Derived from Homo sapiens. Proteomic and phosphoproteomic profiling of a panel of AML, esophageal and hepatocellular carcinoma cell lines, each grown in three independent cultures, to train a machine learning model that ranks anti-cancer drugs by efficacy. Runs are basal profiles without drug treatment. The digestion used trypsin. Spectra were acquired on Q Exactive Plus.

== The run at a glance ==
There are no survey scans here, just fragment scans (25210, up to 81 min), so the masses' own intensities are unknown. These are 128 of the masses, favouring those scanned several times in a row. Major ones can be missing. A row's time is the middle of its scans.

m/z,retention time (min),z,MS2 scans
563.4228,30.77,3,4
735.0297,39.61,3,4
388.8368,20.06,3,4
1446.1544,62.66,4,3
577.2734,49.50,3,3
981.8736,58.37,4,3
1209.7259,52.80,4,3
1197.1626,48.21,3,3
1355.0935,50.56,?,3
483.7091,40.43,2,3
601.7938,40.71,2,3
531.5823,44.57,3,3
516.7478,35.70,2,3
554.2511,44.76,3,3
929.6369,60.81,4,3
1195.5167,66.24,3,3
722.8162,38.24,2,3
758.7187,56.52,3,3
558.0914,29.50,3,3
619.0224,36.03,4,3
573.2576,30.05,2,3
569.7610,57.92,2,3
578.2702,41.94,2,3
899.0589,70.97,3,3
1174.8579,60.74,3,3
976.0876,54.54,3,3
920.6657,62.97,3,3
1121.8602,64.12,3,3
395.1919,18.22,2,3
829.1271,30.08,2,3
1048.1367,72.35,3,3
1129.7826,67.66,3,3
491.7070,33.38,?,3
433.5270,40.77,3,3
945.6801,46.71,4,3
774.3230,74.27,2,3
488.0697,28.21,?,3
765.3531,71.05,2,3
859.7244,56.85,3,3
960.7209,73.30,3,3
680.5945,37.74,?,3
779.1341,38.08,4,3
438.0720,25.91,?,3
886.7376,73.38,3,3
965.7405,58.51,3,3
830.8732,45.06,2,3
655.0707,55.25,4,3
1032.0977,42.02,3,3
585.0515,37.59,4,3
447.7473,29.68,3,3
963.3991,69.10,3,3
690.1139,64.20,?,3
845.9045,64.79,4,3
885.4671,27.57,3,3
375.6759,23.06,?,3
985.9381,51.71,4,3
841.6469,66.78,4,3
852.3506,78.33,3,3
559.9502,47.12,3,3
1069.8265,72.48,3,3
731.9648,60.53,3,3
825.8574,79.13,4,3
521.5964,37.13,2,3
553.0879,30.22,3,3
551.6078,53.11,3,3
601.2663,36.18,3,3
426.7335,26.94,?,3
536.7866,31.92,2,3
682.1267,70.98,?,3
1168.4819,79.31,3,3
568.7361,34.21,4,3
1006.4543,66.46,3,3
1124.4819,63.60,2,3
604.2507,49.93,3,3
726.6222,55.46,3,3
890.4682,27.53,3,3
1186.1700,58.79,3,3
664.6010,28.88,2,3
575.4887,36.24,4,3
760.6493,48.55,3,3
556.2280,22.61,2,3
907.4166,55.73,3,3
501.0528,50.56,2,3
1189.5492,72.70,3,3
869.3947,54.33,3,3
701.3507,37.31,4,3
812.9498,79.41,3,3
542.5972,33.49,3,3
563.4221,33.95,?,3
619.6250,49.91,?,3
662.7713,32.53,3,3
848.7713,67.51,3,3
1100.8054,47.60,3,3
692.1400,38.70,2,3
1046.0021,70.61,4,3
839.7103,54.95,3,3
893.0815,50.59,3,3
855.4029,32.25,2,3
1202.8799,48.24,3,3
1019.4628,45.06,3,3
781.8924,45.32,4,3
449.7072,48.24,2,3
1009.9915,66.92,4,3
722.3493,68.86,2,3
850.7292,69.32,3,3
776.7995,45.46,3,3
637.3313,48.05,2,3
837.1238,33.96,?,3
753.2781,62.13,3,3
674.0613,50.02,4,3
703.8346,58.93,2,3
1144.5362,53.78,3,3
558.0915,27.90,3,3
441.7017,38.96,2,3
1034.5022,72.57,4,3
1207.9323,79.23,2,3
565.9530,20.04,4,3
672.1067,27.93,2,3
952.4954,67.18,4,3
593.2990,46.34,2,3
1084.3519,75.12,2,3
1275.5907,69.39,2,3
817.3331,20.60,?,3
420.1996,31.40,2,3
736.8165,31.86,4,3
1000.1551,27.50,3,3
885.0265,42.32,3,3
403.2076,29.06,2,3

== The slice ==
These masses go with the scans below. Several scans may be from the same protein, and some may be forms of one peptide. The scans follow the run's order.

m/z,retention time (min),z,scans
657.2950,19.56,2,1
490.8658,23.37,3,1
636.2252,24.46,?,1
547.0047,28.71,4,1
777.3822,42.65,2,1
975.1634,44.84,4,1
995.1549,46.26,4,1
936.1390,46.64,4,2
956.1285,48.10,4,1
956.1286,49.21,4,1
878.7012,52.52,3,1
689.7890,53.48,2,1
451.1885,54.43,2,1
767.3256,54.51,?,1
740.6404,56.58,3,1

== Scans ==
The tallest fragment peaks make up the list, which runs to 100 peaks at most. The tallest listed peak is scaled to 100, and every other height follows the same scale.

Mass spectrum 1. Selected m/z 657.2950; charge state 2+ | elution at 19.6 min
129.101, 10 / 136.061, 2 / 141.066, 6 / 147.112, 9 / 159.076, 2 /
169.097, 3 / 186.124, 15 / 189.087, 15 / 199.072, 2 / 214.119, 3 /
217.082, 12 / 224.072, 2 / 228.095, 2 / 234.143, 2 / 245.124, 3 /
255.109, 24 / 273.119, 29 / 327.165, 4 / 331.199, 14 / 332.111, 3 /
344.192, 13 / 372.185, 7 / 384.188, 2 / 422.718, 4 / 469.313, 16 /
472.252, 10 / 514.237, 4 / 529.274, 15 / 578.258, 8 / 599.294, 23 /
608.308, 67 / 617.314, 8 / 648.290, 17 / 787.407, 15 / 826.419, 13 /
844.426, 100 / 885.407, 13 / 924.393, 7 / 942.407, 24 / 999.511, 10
Proposed peptides:
1. GTNVGSSGRS[+79.9663]PSK [moderate, 75%]
2. GTNVGSS[+79.9663]GRSPSK [very weak, 15%]
3. GTNVGS[+79.9663]SGRSPSK [very weak, 5%]
The doubt is over which residue is modified.
Source protein: Protein transport protein Sec61 subunit beta (SEC61B, P60468)
Fragment annotation for the leading candidate: y(1)-H2O at 129.10 | b(2)-H2O at 141.07 | y(1) at 147.11 | b(2) at 159.08 | int NV-CO at 186.12 | int NV at 214.12 | y(2) at 234.14 | a(3) at 245.12 | b(3)-H2O at 255.11 | b(3) at 273.12 | y(3) at 331.20 | a(4) at 344.19 | b(4) at 372.19 | y(9)-H3PO4^2 at 422.72 | y(10)-H3PO4^2 at 472.25 | y(11)-H3PO4^2 at 529.27 | y(11)^2 at 578.26 | p-H3PO4^2 at 608.31 | p-H2O^2 at 648.29 | y(8)-H3PO4 at 787.41 | y(9)-H3PO4 at 844.43 | b(10)-H3PO4 at 885.41 | y(9)-H2O at 924.39 | y(9) at 942.41

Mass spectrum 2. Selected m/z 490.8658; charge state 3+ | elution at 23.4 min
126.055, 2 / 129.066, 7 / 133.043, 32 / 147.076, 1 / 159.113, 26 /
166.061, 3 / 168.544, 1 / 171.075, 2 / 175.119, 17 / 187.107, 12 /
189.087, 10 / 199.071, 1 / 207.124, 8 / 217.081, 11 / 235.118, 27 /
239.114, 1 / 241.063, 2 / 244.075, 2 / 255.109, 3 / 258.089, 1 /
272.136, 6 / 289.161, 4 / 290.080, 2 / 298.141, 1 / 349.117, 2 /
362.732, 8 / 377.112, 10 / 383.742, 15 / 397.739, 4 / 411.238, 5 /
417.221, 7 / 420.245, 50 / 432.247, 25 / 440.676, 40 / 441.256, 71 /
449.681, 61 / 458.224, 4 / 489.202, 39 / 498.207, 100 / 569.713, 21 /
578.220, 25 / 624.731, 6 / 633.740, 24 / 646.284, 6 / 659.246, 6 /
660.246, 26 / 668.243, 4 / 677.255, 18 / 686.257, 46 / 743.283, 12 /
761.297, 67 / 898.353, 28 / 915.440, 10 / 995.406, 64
Proposed peptides:
1. VSEC[+57.0215]PHTY[+79.9663]QNR [very strong, 99%]
Source protein: Receptor-type tyrosine-protein kinase FLT3 (FLT3, P36888)
Fragment annotation: imm C(cam) at 133.04 | a(2) at 159.11 | y(1) at 175.12 | b(2) at 187.11 | int SE-CO at 189.09 | int SE-H2O at 199.07 | int PH-CO at 207.12 | int SE at 217.08 | int PH at 235.12 | int HT at 239.11 | int C[+57.0215]P at 258.09 | y(2)-NH3 at 272.14 | y(2) at 289.16 | int EC[+57.0215] at 290.08 | b(3)-H2O at 298.14 | int SEC[+57.0215] at 377.11 | y(3) at 417.22 | y(6)-H2O^2 at 440.68 | y(6)^2 at 449.68 | y(7)-H2O^2 at 489.20 | y(7)^2 at 498.21 | y(8)-NH3^2 at 569.71 | y(8)^2 at 578.22 | y(9)-H2O^2 at 633.74 | y(4) at 660.25 | y(10)-H2O^2 at 677.26 | y(10)^2 at 686.26 | y(5)-H2O at 743.28 | y(5) at 761.30 | y(6) at 898.35 | y(7) at 995.41

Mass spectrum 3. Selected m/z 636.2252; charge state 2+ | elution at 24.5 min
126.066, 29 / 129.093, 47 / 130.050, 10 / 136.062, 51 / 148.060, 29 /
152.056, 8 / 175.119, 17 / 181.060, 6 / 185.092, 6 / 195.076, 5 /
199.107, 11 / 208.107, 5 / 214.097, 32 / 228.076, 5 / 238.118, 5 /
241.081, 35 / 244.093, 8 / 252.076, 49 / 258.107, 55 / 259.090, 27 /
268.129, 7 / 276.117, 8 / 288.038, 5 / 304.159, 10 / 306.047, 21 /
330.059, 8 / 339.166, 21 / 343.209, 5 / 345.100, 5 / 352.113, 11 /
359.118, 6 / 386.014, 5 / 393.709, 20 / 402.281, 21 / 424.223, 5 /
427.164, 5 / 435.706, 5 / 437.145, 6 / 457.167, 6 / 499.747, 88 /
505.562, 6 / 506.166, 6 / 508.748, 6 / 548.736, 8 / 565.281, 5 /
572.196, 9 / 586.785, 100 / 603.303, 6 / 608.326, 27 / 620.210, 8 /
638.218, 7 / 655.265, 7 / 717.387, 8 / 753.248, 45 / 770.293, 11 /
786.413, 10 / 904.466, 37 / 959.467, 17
Proposed peptides:
1. TPS[+79.9663]ASNDDQQE [moderate, 70%]
2. T[+79.9663]PSASNDDQQE [very weak, 20%]
The doubt is over which residue is modified.
Source protein: Small glutamine-rich tetratricopeptide repeat-containing protein alpha (SGTA, O43765)
Fragment annotation for the leading candidate: y(1)-H2O at 130.05 | y(1) at 148.06 | b(2) at 199.11 | y(2)-H2O at 258.11 | y(2)-NH3 at 259.09 | b(3)-H3PO4 at 268.13 | y(2) at 276.12 | b(4)-H3PO4 at 339.17 | int DDQ at 359.12 | b(4) at 437.15 | b(5)-H2O at 506.17 | b(6)-H2O at 620.21 | b(6) at 638.22 | b(7)-H3PO4 at 655.27 | b(7) at 753.25 | b(8)-H3PO4 at 770.29

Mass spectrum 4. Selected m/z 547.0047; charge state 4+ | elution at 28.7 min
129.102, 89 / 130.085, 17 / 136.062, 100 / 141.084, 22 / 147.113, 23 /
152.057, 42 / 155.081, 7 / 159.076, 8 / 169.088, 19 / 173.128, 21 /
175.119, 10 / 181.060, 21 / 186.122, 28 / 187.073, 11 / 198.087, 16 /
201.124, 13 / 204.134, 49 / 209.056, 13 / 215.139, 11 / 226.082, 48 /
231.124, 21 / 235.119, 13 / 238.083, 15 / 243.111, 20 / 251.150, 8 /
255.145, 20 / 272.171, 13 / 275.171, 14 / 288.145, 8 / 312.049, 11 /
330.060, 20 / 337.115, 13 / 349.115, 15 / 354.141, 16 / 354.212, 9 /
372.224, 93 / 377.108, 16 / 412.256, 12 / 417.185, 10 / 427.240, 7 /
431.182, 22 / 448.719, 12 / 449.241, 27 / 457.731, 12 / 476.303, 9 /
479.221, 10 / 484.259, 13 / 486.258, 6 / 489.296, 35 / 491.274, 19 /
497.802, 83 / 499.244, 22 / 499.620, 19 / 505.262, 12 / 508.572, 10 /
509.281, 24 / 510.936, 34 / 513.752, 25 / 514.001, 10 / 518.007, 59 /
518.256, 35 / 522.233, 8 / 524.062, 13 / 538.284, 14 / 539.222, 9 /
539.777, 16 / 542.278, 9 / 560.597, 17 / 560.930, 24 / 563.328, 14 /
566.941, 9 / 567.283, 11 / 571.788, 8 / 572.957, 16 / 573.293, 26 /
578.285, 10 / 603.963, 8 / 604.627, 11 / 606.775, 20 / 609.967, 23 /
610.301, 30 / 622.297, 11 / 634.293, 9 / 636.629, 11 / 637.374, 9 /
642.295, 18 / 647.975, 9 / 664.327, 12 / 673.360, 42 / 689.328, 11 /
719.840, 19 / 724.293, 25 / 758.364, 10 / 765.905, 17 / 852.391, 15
Proposed peptides:
1. QNQGEGQHLQNS[+79.9663]FKHPAGK [very strong, 99%]
Source protein: Protein Daple (CCDC88C, Q9P219)
Fragment annotation: y(1)-H2O at 129.10 | y(1)-NH3 at 130.09 | y(1) at 147.11 | y(2)-H2O at 186.12 | y(2) at 204.13 | b(2)-NH3 at 226.08 | b(2) at 243.11 | y(5)^2 at 255.15 | y(3) at 275.17 | b(3)-NH3 at 354.14 | y(4)-H2O at 354.21 | y(4) at 372.22 | y(8)-H3PO4^2 at 427.24 | b(8)-H2O^2 at 431.18 | y(9)-H3PO4^2 at 484.26 | y(5) at 509.28 | b(5)-H2O at 539.22 | y(6) at 637.37 | y(12)-H3PO4^2 at 673.36 | b(7)-H2O at 724.29 | y(14)-H3PO4^2 at 765.91

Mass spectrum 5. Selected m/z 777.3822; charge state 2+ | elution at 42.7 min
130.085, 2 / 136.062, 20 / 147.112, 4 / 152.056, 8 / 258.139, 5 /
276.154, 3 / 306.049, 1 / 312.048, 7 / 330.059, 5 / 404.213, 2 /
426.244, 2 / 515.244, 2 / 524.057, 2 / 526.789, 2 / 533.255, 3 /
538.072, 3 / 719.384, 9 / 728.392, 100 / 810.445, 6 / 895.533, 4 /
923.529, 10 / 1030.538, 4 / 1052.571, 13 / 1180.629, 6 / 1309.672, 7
Proposed peptides:
1. S[+79.9663]LSRPSSLIEQEK [weak, 60%]
2. SLS[+79.9663]RPSSLIEQEK [very weak, 35%]
The doubt is over which residue is modified.
Source protein: A-kinase anchor protein 13 (AKAP13, Q12802)
Fragment annotation for the leading candidate: y(1)-NH3 at 130.09 | y(1) at 147.11 | y(2) at 276.15 | y(3) at 404.21 | b(4)-H3PO4 at 426.24 | y(4)-H2O at 515.24 | b(10)-H3PO4^2 at 526.79 | y(4) at 533.26 | p-H3PO4^2 at 728.39 | b(8)-H3PO4 at 810.45 | b(9)-H3PO4 at 923.53 | y(9) at 1030.54 | b(10)-H3PO4 at 1052.57 | b(11)-H3PO4 at 1180.63 | b(12)-H3PO4 at 1309.67

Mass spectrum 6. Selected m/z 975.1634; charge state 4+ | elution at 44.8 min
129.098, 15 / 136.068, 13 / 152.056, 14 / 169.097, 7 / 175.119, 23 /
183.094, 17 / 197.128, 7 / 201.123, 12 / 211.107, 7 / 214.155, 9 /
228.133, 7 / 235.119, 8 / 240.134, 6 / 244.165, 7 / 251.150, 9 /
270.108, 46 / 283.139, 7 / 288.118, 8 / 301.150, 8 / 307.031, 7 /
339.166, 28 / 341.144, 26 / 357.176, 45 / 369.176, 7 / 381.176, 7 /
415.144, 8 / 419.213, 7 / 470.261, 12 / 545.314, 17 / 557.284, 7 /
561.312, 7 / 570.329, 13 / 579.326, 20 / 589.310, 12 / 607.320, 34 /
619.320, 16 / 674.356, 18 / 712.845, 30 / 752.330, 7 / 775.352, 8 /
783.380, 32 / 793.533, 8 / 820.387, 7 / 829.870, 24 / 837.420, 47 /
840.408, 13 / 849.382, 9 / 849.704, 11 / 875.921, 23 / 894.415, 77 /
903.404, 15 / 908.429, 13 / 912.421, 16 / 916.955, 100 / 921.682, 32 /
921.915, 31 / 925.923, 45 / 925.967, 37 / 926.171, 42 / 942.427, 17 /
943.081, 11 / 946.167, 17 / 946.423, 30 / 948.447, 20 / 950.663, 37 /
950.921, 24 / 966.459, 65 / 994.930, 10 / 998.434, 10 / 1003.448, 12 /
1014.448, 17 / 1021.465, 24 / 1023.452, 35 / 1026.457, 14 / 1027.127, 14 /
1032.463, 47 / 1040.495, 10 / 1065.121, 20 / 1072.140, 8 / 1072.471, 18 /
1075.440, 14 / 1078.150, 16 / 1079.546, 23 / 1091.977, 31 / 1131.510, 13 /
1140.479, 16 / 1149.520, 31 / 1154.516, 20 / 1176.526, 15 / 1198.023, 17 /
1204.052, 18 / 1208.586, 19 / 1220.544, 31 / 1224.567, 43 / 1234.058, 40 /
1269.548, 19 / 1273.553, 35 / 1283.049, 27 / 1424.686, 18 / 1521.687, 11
Proposed peptides:
1. EVQIHPDSDQIS[+79.9663]GLHGNSFHS[+79.9663]EDEIEYENQKR [strong, 90%]
2. EVQIHPDSDQISGLHGNS[+79.9663]FHS[+79.9663]EDEIEYENQKR [very weak, 10%]
The doubt is over which residue is modified.
Source protein: Receptor-type tyrosine-protein kinase FLT3 (FLT3, P36888)
Fragment annotation for the leading candidate: y(1) at 175.12 | a(2) at 201.12 | b(2)-H2O at 211.11 | b(3)-H2O at 339.17 | b(3) at 357.18 | int PDSD at 415.14 | y(6)^2 at 419.21 | b(4) at 470.26 | y(4) at 545.31 | a(5) at 579.33 | b(5)-H2O at 589.31 | b(5) at 607.32 | y(5) at 674.36 | y(6)-NH3 at 820.39 | y(13)-H3PO4^2 at 829.87 | y(6) at 837.42 | y(14)-H3PO4^2 at 903.40 | y(7)-H2O at 948.45 | p-H3PO4^4 at 950.66 | p-H3PO4^4 iso1 at 950.92 | y(7) at 966.46 | b(9)-H2O at 1003.45 | b(9) at 1021.47 | y(17)-H3PO4^2 at 1032.46 | b(27)^3 at 1075.44 | y(8) at 1079.55 | b(10)-H2O at 1131.51 | b(10) at 1149.52 | y(9) at 1208.59 | y(12)-H3PO4 at 1521.69

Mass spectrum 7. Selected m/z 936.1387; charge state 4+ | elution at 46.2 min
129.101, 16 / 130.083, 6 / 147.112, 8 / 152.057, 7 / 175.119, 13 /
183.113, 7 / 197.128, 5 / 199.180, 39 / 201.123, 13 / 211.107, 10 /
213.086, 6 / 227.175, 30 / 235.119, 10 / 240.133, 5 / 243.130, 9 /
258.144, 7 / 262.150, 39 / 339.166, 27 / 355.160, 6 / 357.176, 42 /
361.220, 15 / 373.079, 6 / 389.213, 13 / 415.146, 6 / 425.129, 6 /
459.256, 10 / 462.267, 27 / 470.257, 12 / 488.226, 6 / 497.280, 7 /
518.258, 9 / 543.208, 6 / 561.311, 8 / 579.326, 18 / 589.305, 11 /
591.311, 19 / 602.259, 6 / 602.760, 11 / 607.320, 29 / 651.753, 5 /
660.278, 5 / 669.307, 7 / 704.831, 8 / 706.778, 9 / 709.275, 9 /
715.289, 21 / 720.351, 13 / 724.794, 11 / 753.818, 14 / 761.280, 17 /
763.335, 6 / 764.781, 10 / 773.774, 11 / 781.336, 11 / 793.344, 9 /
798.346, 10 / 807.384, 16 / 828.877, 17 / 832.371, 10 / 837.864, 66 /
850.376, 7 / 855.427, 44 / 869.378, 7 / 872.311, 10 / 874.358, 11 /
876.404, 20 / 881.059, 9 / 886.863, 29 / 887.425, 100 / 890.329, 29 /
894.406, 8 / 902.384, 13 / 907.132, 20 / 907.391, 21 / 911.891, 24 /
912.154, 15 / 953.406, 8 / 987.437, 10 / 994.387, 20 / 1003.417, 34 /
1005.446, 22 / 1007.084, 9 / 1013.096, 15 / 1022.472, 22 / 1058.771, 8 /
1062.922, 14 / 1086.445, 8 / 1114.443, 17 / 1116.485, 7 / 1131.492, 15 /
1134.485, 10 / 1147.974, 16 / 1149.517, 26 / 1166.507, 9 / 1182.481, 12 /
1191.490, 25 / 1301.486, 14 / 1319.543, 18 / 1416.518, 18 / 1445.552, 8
Relative to scan 6, the neutral mass is about 156.10 Da lighter. Recurring here: scan 6's b(3), b(4), b(5) and b(10). Moved by the same mass: scan 6's y(4) to 389.21 (y(3) here), y(5) to 518.26 (y(4) here).
Proposed peptides:
1. EVQIHPDSDQISGLHGNSFHS[+79.9663]EDEIEY[+79.9663]ENQK [weak, 55%]
2. EVQIHPDSDQISGLHGNS[+79.9663]FHSEDEIEY[+79.9663]ENQK [weak, 45%]
The doubt is over which residue is modified.
Source protein: Receptor-type tyrosine-protein kinase FLT3 (FLT3, P36888)
Fragment annotation for the leading candidate: y(1)-H2O at 129.10 | y(1) at 147.11 | a(2) at 201.12 | b(2)-H2O at 211.11 | y(2)-NH3 at 258.14 | b(3)-H2O at 339.17 | b(3) at 357.18 | y(3) at 389.21 | int PDSD at 415.15 | b(4) at 470.26 | y(4) at 518.26 | int PDSDQ at 543.21 | a(5) at 579.33 | b(5)-H2O at 589.31 | b(5) at 607.32 | y(5) at 761.28 | b(22)^3 at 832.37 | y(6)-H2O at 872.31 | y(6) at 890.33 | y(16)-H3PO4^2 at 994.39 | y(7) at 1003.42 | b(19)-H2O^2 at 1022.47 | y(17)-H3PO4^2 at 1062.92 | y(8)-H2O at 1114.44 | b(10)-H2O at 1131.49 | y(19)-H3PO4^2 at 1147.97 | b(10) at 1149.52 | y(20)-H3PO4^2 at 1191.49 | y(11)-H3PO4 at 1445.55

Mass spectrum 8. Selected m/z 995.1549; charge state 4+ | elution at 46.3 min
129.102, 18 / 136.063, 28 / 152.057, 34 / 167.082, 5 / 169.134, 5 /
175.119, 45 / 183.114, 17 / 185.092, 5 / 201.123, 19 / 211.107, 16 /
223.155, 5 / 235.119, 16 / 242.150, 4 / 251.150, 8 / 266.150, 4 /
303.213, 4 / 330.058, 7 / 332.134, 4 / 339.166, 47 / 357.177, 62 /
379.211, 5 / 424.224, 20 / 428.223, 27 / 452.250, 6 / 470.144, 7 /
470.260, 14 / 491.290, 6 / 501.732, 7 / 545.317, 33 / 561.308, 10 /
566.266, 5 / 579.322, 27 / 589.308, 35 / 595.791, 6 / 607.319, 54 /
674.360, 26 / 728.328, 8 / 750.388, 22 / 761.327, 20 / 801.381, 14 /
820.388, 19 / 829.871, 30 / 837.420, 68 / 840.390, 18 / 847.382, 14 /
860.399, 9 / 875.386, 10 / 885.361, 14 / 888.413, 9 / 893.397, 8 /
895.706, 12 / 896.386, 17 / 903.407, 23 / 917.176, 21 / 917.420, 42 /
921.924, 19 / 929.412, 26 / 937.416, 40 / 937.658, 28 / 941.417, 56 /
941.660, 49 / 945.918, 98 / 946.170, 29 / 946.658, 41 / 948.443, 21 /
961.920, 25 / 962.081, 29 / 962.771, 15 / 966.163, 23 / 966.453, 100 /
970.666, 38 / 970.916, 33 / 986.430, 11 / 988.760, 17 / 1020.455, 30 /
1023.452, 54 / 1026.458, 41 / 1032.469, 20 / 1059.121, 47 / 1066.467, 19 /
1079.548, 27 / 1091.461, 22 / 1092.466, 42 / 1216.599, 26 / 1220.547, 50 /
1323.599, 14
Compared with scan 6, this peptide measures about 79.97 Da heavier. Recurring here: scan 6's b(3), b(4), b(5), y(1), y(4), y(5), y(6) and y(8).
Proposed peptides:
1. EVQIHPDS[+79.9663]DQIS[+79.9663]GLHGNSFHS[+79.9663]EDEIEYENQKR [moderate, 65%]
2. EVQIHPDS[+79.9663]DQISGLHGNS[+79.9663]FHS[+79.9663]EDEIEYENQKR [very weak, 20%]
3. EVQIHPDSDQIS[+79.9663]GLHGNS[+79.9663]FHS[+79.9663]EDEIEYENQKR [very weak, 10%]
The doubt is over which residue is modified.
Source protein: Receptor-type tyrosine-protein kinase FLT3 (FLT3, P36888)
Fragment annotation for the leading candidate: y(1) at 175.12 | a(2) at 201.12 | b(2)-H2O at 211.11 | y(2) at 303.21 | b(3)-H2O at 339.17 | b(3) at 357.18 | int QIH at 379.21 | b(4)-H2O at 452.25 | b(4) at 470.26 | y(4) at 545.32 | a(5) at 579.32 | b(5)-H2O at 589.31 | y(9)-H2O^2 at 595.79 | b(5) at 607.32 | y(5) at 674.36 | b(7)-H2O at 801.38 | y(6)-NH3 at 820.39 | y(13)-H3PO4^2 at 829.87 | y(6) at 837.42 | b(8)-H3PO4 at 888.41 | y(14)-H3PO4^2 at 903.41 | p-H3PO4^4 at 970.67 | p-H3PO4^4 iso1 at 970.92 | y(8) at 1079.55

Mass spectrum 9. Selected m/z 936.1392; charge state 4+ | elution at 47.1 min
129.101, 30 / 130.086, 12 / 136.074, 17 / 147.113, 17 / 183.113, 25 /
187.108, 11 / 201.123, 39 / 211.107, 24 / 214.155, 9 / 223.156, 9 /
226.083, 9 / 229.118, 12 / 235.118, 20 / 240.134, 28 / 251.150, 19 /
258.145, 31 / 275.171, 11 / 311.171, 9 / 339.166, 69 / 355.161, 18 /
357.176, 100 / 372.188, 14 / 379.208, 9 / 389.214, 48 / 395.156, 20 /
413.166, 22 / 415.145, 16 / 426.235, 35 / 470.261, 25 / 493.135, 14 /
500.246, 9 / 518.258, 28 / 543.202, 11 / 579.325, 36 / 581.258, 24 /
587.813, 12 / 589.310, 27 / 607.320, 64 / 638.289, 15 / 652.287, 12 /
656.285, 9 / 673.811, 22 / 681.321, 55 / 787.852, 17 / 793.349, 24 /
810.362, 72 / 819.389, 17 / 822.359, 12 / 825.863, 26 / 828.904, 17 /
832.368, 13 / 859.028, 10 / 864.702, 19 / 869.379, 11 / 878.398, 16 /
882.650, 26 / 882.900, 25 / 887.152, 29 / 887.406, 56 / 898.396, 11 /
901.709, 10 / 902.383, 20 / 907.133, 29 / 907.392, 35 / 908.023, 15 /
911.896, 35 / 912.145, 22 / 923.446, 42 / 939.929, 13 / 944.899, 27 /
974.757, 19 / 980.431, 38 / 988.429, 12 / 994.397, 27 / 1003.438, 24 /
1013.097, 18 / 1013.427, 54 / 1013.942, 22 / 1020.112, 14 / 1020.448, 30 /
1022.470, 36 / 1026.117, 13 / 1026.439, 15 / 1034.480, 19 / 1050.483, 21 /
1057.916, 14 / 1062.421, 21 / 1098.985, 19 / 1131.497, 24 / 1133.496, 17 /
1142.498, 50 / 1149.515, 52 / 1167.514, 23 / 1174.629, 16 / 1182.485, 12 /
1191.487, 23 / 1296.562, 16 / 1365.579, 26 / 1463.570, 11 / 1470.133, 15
Against scan 6, the neutral mass is about 156.10 Da lighter. Recurring here: that scan's b(3), b(4), b(5) and b(10). Shifted by that mass: scan 6's y(4) to 389.21 (y(3) here), y(5) to 518.26 (y(4) here), y(6) to 681.32 (y(5) here), y(7) to 810.36 (y(6) here), y(8) to 923.45 (y(7) here).
Proposed peptides:
1. EVQIHPDSDQISGLHGNS[+79.9663]FHS[+79.9663]EDEIEYENQK [strong, 90%]
2. EVQIHPDSDQIS[+79.9663]GLHGNSFHS[+79.9663]EDEIEYENQK [very weak, 5%]
The doubt is over which residue is modified.
Source protein: Receptor-type tyrosine-protein kinase FLT3 (FLT3, P36888)
Fragment annotation for the leading candidate: y(1)-H2O at 129.10 | y(1)-NH3 at 130.09 | imm Y at 136.07 | y(1) at 147.11 | a(2) at 201.12 | b(2)-H2O at 211.11 | int IH-CO at 223.16 | b(2) at 229.12 | int HP at 235.12 | int IH at 251.15 | y(2)-NH3 at 258.15 | y(2) at 275.17 | b(3)-H2O at 339.17 | b(3) at 357.18 | y(3)-NH3 at 372.19 | int QIH at 379.21 | y(3) at 389.21 | int PDSD at 415.15 | b(4) at 470.26 | y(4)-H2O at 500.25 | y(4) at 518.26 | int PDSDQ at 543.20 | a(5) at 579.33 | b(5)-H2O at 589.31 | b(5) at 607.32 | int PDSDQI at 656.29 | y(5) at 681.32 | y(6) at 810.36 | b(15)^2 at 828.90 | y(7) at 923.45 | y(16)-H3PO4^2 at 994.40 | b(9)-H2O at 1003.44 | b(19)-H3PO4^2 at 1022.47 | y(8)-H2O at 1034.48 | b(10)-H2O at 1131.50 | b(10) at 1149.52 | y(9) at 1167.51 | y(20)-H3PO4^2 at 1191.49 | y(10) at 1296.56 | y(11)-H3PO4 at 1365.58

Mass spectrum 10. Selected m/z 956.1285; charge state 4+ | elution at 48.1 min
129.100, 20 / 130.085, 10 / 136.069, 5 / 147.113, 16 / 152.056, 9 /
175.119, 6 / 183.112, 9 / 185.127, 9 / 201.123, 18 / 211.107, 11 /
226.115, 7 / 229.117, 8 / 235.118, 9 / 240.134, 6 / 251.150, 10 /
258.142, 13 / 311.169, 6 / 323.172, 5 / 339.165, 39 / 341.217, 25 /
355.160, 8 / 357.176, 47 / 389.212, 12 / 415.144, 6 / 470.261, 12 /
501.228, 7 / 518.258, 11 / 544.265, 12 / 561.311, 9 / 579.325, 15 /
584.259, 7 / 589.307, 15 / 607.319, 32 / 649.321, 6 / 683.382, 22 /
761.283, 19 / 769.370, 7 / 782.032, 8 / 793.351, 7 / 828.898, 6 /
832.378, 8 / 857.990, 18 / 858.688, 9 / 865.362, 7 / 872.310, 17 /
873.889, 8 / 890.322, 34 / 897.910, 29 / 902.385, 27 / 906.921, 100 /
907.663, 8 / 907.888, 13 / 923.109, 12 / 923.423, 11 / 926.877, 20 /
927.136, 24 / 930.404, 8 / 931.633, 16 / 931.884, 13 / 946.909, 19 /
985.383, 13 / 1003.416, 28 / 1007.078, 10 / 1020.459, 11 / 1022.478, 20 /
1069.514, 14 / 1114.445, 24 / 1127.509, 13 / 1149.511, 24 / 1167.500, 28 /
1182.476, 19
Compared with scan 9, this peptide measures about 79.96 Da heavier. The peaks in common include that scan's b(3), b(4), b(5), b(10), b(15)^2, y(1), y(3) and y(4). Shifted by that mass: that scan's y(5) to 761.28, y(6) to 890.32, y(7) to 1003.42.
Proposed peptides:
1. EVQIHPDSDQISGLHGNS[+79.9663]FHS[+79.9663]EDEIEY[+79.9663]ENQK [weak, 55%]
2. EVQIHPDSDQIS[+79.9663]GLHGNSFHS[+79.9663]EDEIEY[+79.9663]ENQK [very weak, 15%]
3. EVQIHPDSDQIS[+79.9663]GLHGNS[+79.9663]FHSEDEIEY[+79.9663]ENQK [very weak, 10%]
The doubt is over which residue is modified.
Source protein: Receptor-type tyrosine-protein kinase FLT3 (FLT3, P36888), if the peptide is right
Fragment annotation for the leading candidate: y(1)-H2O at 129.10 | y(1)-NH3 at 130.09 | y(1) at 147.11 | a(2) at 201.12 | b(2)-H2O at 211.11 | b(2) at 229.12 | int HP at 235.12 | int IH at 251.15 | y(2)-NH3 at 258.14 | b(3)-H2O at 339.17 | int VQI at 341.22 | b(3) at 357.18 | y(3) at 389.21 | int PDSD at 415.14 | b(4) at 470.26 | y(4)-NH3 at 501.23 | y(4) at 518.26 | a(5) at 579.33 | b(5)-H2O at 589.31 | b(5) at 607.32 | y(5) at 761.28 | b(15)^2 at 828.90 | y(6)-H2O at 872.31 | y(6) at 890.32 | p-H3PO4^4 at 931.63 | p-H3PO4^4 iso1 at 931.88 | y(7)-H2O at 985.38 | y(7) at 1003.42 | b(19)-H3PO4^2 at 1022.48 | y(8)-H2O at 1114.45 | b(10) at 1149.51

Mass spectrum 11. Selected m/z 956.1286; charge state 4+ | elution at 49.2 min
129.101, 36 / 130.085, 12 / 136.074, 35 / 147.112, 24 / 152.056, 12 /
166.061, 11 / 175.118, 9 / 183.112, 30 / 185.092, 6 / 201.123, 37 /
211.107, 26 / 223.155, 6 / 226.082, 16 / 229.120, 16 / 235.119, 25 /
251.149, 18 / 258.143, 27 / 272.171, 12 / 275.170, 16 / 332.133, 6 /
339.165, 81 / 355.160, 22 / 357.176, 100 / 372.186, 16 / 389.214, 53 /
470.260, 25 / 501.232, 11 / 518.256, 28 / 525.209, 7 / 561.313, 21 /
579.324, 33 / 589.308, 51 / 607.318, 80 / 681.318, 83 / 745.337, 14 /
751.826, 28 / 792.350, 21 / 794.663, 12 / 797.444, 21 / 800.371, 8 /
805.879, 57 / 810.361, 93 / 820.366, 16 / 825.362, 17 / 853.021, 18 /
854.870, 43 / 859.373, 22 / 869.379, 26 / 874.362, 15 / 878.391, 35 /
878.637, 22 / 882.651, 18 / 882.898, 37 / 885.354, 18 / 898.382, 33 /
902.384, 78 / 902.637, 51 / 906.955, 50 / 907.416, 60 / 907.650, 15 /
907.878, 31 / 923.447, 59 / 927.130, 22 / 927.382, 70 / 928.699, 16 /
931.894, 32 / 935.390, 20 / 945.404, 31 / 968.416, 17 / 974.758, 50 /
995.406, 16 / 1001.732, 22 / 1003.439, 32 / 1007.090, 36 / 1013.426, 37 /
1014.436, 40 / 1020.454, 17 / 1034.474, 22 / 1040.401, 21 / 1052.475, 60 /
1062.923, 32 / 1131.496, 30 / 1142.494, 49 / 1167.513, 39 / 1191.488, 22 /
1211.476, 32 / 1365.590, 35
Relative to scan 9, this peptide measures about 79.96 Da heavier. Recurring here: scan 9's y(1), y(2), y(3), y(4), y(5), y(6), y(7) and y(9).
Proposed peptides:
1. EVQIHPDS[+79.9663]DQISGLHGNS[+79.9663]FHS[+79.9663]EDEIEYENQK [weak, 55%]
2. EVQIHPDS[+79.9663]DQIS[+79.9663]GLHGNSFHS[+79.9663]EDEIEYENQK [weak, 40%]
The doubt is over which residue is modified.
Source protein: Receptor-type tyrosine-protein kinase FLT3 (FLT3, P36888)
Fragment annotation for the leading candidate: y(1)-H2O at 129.10 | y(1)-NH3 at 130.09 | imm Y at 136.07 | y(1) at 147.11 | a(2) at 201.12 | b(2)-H2O at 211.11 | int IH-CO at 223.16 | b(2) at 229.12 | int HP at 235.12 | int IH at 251.15 | y(2)-NH3 at 258.14 | y(2) at 275.17 | b(3)-H2O at 339.17 | b(3) at 357.18 | y(3)-NH3 at 372.19 | y(3) at 389.21 | b(4) at 470.26 | y(4)-NH3 at 501.23 | y(4) at 518.26 | a(5) at 579.32 | b(5)-H2O at 589.31 | b(5) at 607.32 | y(5) at 681.32 | y(12)-H3PO4^2 at 751.83 | y(6)-H2O at 792.35 | y(6) at 810.36 | y(13)-H3PO4^2 at 825.36 | y(7) at 923.45 | b(17)-H2O^2 at 945.40 | b(9)-H3PO4 at 1003.44 | y(8)-H2O at 1034.47 | y(17)-H3PO4^2 at 1062.92 | b(10)-H3PO4 at 1131.50 | y(9) at 1167.51 | y(20)-H3PO4^2 at 1191.49 | b(10)-H2O at 1211.48 | y(11)-H3PO4 at 1365.59

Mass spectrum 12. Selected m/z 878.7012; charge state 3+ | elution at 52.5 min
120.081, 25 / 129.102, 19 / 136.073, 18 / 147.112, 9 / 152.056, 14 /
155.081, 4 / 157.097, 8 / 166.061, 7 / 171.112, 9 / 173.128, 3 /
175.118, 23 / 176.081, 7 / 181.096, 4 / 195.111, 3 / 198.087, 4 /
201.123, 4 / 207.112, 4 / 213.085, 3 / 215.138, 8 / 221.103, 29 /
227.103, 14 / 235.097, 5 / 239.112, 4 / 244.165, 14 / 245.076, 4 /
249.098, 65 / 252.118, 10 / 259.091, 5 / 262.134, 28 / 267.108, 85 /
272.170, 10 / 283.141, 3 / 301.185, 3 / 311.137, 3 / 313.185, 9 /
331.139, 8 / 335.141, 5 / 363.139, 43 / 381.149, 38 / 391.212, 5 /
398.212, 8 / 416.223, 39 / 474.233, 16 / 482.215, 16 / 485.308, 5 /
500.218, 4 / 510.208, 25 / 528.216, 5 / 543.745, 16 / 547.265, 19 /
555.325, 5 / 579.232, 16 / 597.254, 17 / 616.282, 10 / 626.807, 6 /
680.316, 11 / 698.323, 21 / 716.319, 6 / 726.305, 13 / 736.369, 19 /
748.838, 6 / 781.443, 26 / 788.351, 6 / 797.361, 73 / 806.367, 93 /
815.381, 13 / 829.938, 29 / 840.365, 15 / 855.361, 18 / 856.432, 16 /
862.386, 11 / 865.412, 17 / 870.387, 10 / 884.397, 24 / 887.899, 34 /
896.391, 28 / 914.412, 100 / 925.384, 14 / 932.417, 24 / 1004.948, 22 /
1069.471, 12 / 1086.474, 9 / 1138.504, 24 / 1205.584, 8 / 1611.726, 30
Proposed peptides:
1. EHNFSFYPTFQSHPNSS[+79.9663]MPGSR [weak, 55%]
2. EHNFSFYPTFQS[+79.9663]HPNSSMPGSR [very weak, 30%]
3. EHNFSFYPT[+79.9663]FQSHPNSSMPGSR [very weak, 10%]
4. EHNFSFYPTFQSHPNS[+79.9663]SMPGSR [very weak, 5%]
The doubt is over which residue is modified.
Source protein: Receptor-type tyrosine-protein kinase FLT3 (FLT3, P36888)
Fragment annotation for the leading candidate: imm F at 120.08 | imm Y at 136.07 | int PG at 155.08 | y(1) at 175.12 | a(2) at 239.11 | b(2)-H2O at 249.10 | b(2) at 267.11 | int FY-CO at 283.14 | int FY at 311.14 | b(3)-H2O at 363.14 | b(3) at 381.15 | y(4)-H2O at 398.21 | y(4) at 416.22 | int PTFQ at 474.23 | b(4)-H2O at 510.21 | b(4) at 528.22 | y(5) at 547.27 | y(6)-H3PO4 at 616.28 | int PTFQSH at 698.32 | y(15)-H3PO4^2 at 806.37 | y(15)^2 at 855.36 | y(16)-H3PO4^2 at 887.90 | y(9)-H3PO4 at 914.41 | b(7) at 925.38 | y(18)-H3PO4^2 at 1004.95 | y(11)-H3PO4 at 1138.50 | y(15)-H3PO4 at 1611.73

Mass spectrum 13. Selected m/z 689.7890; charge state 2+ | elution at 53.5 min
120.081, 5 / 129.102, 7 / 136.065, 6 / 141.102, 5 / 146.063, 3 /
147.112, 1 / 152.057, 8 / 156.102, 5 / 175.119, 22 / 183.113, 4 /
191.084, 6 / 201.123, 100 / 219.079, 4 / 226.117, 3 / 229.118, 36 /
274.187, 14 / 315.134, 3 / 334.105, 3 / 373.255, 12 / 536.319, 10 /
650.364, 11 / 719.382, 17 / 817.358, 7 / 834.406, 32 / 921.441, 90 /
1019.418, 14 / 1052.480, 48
Proposed peptides:
1. DIMSDS[+79.9663]NYVVR [very strong, 99%]
Source protein: Receptor-type tyrosine-protein kinase FLT3 (FLT3, P36888)
Fragment annotation: y(1) at 175.12 | int MS-CO at 191.08 | a(2) at 201.12 | int MS at 219.08 | b(2) at 229.12 | y(2) at 274.19 | int MSD at 334.11 | y(3) at 373.26 | y(4) at 536.32 | y(5) at 650.36 | y(6)-H3PO4 at 719.38 | y(6) at 817.36 | y(7)-H3PO4 at 834.41 | y(8)-H3PO4 at 921.44 | y(8) at 1019.42 | y(9)-H3PO4 at 1052.48

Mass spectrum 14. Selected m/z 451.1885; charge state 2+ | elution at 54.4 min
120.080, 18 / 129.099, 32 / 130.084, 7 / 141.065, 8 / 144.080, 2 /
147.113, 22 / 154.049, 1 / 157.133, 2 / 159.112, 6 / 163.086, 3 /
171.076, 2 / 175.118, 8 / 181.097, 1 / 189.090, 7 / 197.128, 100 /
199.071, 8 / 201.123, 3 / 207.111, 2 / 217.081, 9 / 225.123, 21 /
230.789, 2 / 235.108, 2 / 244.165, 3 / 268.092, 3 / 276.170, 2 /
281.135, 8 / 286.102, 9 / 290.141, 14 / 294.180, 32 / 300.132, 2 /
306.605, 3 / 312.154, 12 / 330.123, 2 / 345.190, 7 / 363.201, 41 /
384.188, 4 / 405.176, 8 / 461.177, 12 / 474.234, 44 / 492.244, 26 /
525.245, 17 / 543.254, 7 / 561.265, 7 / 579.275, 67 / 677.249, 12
Proposed peptides:
1. [-17.0265]-QLSES[+79.9663]FK [very strong, 99%]
Source protein: FACT complex subunit SSRP1 (SSRP1, Q08945)
Fragment annotation: imm F at 120.08 | y(1)-NH3 at 130.08 | y(1) at 147.11 | a(2) at 197.13 | int SE-H2O at 199.07 | int LS at 201.12 | b(2)-H2O at 207.11 | int SE at 217.08 | b(2) at 225.12 | y(2)-H2O at 276.17 | y(5)-H3PO4^2 at 290.14 | y(2) at 294.18 | b(3) at 312.15 | y(5)-H2O^2 at 330.12 | y(3)-H3PO4 at 363.20 | y(3) at 461.18 | y(4)-H3PO4 at 492.24 | y(5)-H3PO4 at 579.28 | y(5) at 677.25

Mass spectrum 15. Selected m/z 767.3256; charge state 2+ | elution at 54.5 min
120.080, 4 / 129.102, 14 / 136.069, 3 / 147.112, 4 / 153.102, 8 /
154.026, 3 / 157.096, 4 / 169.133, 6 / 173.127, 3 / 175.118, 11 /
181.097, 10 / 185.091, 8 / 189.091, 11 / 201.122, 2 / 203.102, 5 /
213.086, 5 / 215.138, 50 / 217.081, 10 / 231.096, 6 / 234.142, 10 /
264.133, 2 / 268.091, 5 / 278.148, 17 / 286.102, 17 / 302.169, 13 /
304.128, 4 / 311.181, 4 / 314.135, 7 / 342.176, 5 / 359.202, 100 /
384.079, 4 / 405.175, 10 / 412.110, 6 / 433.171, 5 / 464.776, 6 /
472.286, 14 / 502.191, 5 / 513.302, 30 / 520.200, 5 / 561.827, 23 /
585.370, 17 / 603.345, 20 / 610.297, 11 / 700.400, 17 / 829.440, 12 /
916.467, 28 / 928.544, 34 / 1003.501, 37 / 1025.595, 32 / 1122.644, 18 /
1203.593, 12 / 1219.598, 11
Proposed peptides:
1. SES[+79.9663]FSSEDLIPSR [very strong, 99%]
Source protein: Protein Daple (CCDC88C, Q9P219)
Fragment annotation: imm F at 120.08 | int PS-CO at 157.10 | y(1) at 175.12 | int PS at 185.09 | b(2) at 217.08 | b(3)-H3PO4 at 286.10 | y(3)-NH3 at 342.18 | y(3) at 359.20 | b(3) at 384.08 | b(4)-H3PO4 at 433.17 | y(4) at 472.29 | b(5)-H3PO4 at 520.20 | y(5) at 585.37 | y(11)-H3PO4^2 at 610.30 | y(6) at 700.40 | y(7) at 829.44 | y(8) at 916.47 | y(9) at 1003.50 | y(11)-H3PO4 at 1219.60

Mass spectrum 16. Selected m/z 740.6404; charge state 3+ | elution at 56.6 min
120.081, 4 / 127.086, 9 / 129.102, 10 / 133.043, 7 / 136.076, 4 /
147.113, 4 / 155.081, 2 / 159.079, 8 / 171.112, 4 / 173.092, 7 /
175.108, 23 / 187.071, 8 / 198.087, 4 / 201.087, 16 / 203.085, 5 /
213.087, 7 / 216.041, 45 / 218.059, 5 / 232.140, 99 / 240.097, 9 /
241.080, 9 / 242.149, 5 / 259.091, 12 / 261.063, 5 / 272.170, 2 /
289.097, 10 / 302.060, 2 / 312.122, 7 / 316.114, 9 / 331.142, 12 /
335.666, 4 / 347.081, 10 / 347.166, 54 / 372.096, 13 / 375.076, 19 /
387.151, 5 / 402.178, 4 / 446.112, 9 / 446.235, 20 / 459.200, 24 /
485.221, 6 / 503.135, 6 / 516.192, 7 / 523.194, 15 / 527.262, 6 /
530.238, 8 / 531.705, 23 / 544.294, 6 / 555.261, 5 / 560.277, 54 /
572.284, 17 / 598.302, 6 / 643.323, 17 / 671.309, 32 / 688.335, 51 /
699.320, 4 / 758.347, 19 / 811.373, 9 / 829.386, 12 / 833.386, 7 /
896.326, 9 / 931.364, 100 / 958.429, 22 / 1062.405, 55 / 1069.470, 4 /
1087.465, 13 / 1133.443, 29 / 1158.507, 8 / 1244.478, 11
Proposed peptides:
1. LGC[+57.0215]QLADAEEAMY[+79.9663]QNVDGR [very strong, 99%]
Source protein: Receptor-type tyrosine-protein kinase FLT3 (FLT3, P36888)
Fragment annotation: imm C(cam) at 133.04 | imm Y at 136.08 | b(2) at 171.11 | int AE-CO at 173.09 | int AD at 187.07 | int AE at 201.09 | int AM at 203.09 | imm Y(ph) at 216.04 | int GC[+57.0215] at 218.06 | y(2) at 232.14 | int EE-H2O at 241.08 | int QL at 242.15 | int EE at 259.09 | int C[+57.0215]Q at 289.10 | int DAE at 316.11 | b(3) at 331.14 | y(6)-H2O^2 at 335.67 | int MY[+79.9663]-CO at 347.08 | y(3) at 347.17 | int Y[+79.9663]Q at 372.10 | int MY[+79.9663] at 375.08 | int ADAE at 387.15 | int C[+57.0215]QL at 402.18 | int AMY[+79.9663] at 446.11 | y(4) at 446.24 | b(4) at 459.20 | int MY[+79.9663]Q at 503.14 | y(8)-NH3^2 at 523.19 | y(8)^2 at 531.71 | a(5) at 544.29 | b(5)-NH3 at 555.26 | y(5) at 560.28 | b(5) at 572.28 | b(6) at 643.32 | y(6)-NH3 at 671.31 | y(6) at 688.34 | b(7) at 758.35 | b(8)-H2O at 811.37 | b(8) at 829.39 | y(7) at 931.36 | b(9) at 958.43 | y(8) at 1062.41 | b(10) at 1087.47 | y(9) at 1133.44 | b(11) at 1158.51 | y(10)-H2O at 1244.48

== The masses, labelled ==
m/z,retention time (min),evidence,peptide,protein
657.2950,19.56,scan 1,GTNVGSSGRS[+79.9663]PSK (site uncertain),SEC61B
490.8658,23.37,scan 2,VSEC[+57.0215]PHTY[+79.9663]QNR,FLT3
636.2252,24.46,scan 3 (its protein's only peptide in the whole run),TPS[+79.9663]ASNDDQQE (site uncertain),SGTA (rests on one peptide)
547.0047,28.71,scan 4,QNQGEGQHLQNS[+79.9663]FKHPAGK,CCDC88C
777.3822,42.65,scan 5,S[+79.9663]LSRPSSLIEQEK (site uncertain),AKAP13
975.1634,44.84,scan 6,EVQIHPDSDQIS[+79.9663]GLHGNSFHS[+79.9663]EDEIEYENQKR (site uncertain),FLT3
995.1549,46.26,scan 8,EVQIHPDS[+79.9663]DQIS[+79.9663]GLHGNSFHS[+79.9663]EDEIEYENQKR (site uncertain),FLT3
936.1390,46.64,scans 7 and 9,EVQIHPDSDQISGLHGNS[+79.9663]FHS[+79.9663]EDEIEYENQK (site uncertain),FLT3
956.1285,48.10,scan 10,EVQIHPDSDQISGLHGNS[+79.9663]FHS[+79.9663]EDEIEY[+79.9663]ENQK (uncertain),"FLT3, if the peptide is right"
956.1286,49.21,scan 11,EVQIHPDS[+79.9663]DQISGLHGNS[+79.9663]FHS[+79.9663]EDEIEYENQK (site uncertain),FLT3
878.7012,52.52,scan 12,EHNFSFYPTFQSHPNSS[+79.9663]MPGSR (site uncertain),FLT3
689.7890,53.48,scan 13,DIMSDS[+79.9663]NYVVR,FLT3
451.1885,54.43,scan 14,[-17.0265]-QLSES[+79.9663]FK,SSRP1
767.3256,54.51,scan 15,SES[+79.9663]FSSEDLIPSR,CCDC88C
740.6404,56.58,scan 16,LGC[+57.0215]QLADAEEAMY[+79.9663]QNVDGR,FLT3

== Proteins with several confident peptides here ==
- Scans 2, 6, 7, 8, 9, 11, 12, 13 and 16: 6 peptides of Receptor-type tyrosine-protein kinase FLT3 (FLT3, P36888). These scans cover residues 720-773, 835-845 and 943-972 of its 993 residues. Scan 10 may belong here too.
- Scans 4 and 15: 2 peptides of Protein Daple (CCDC88C, Q9P219). These scans cover residues 1012-1030 and 1599-1611 of its 2028 residues.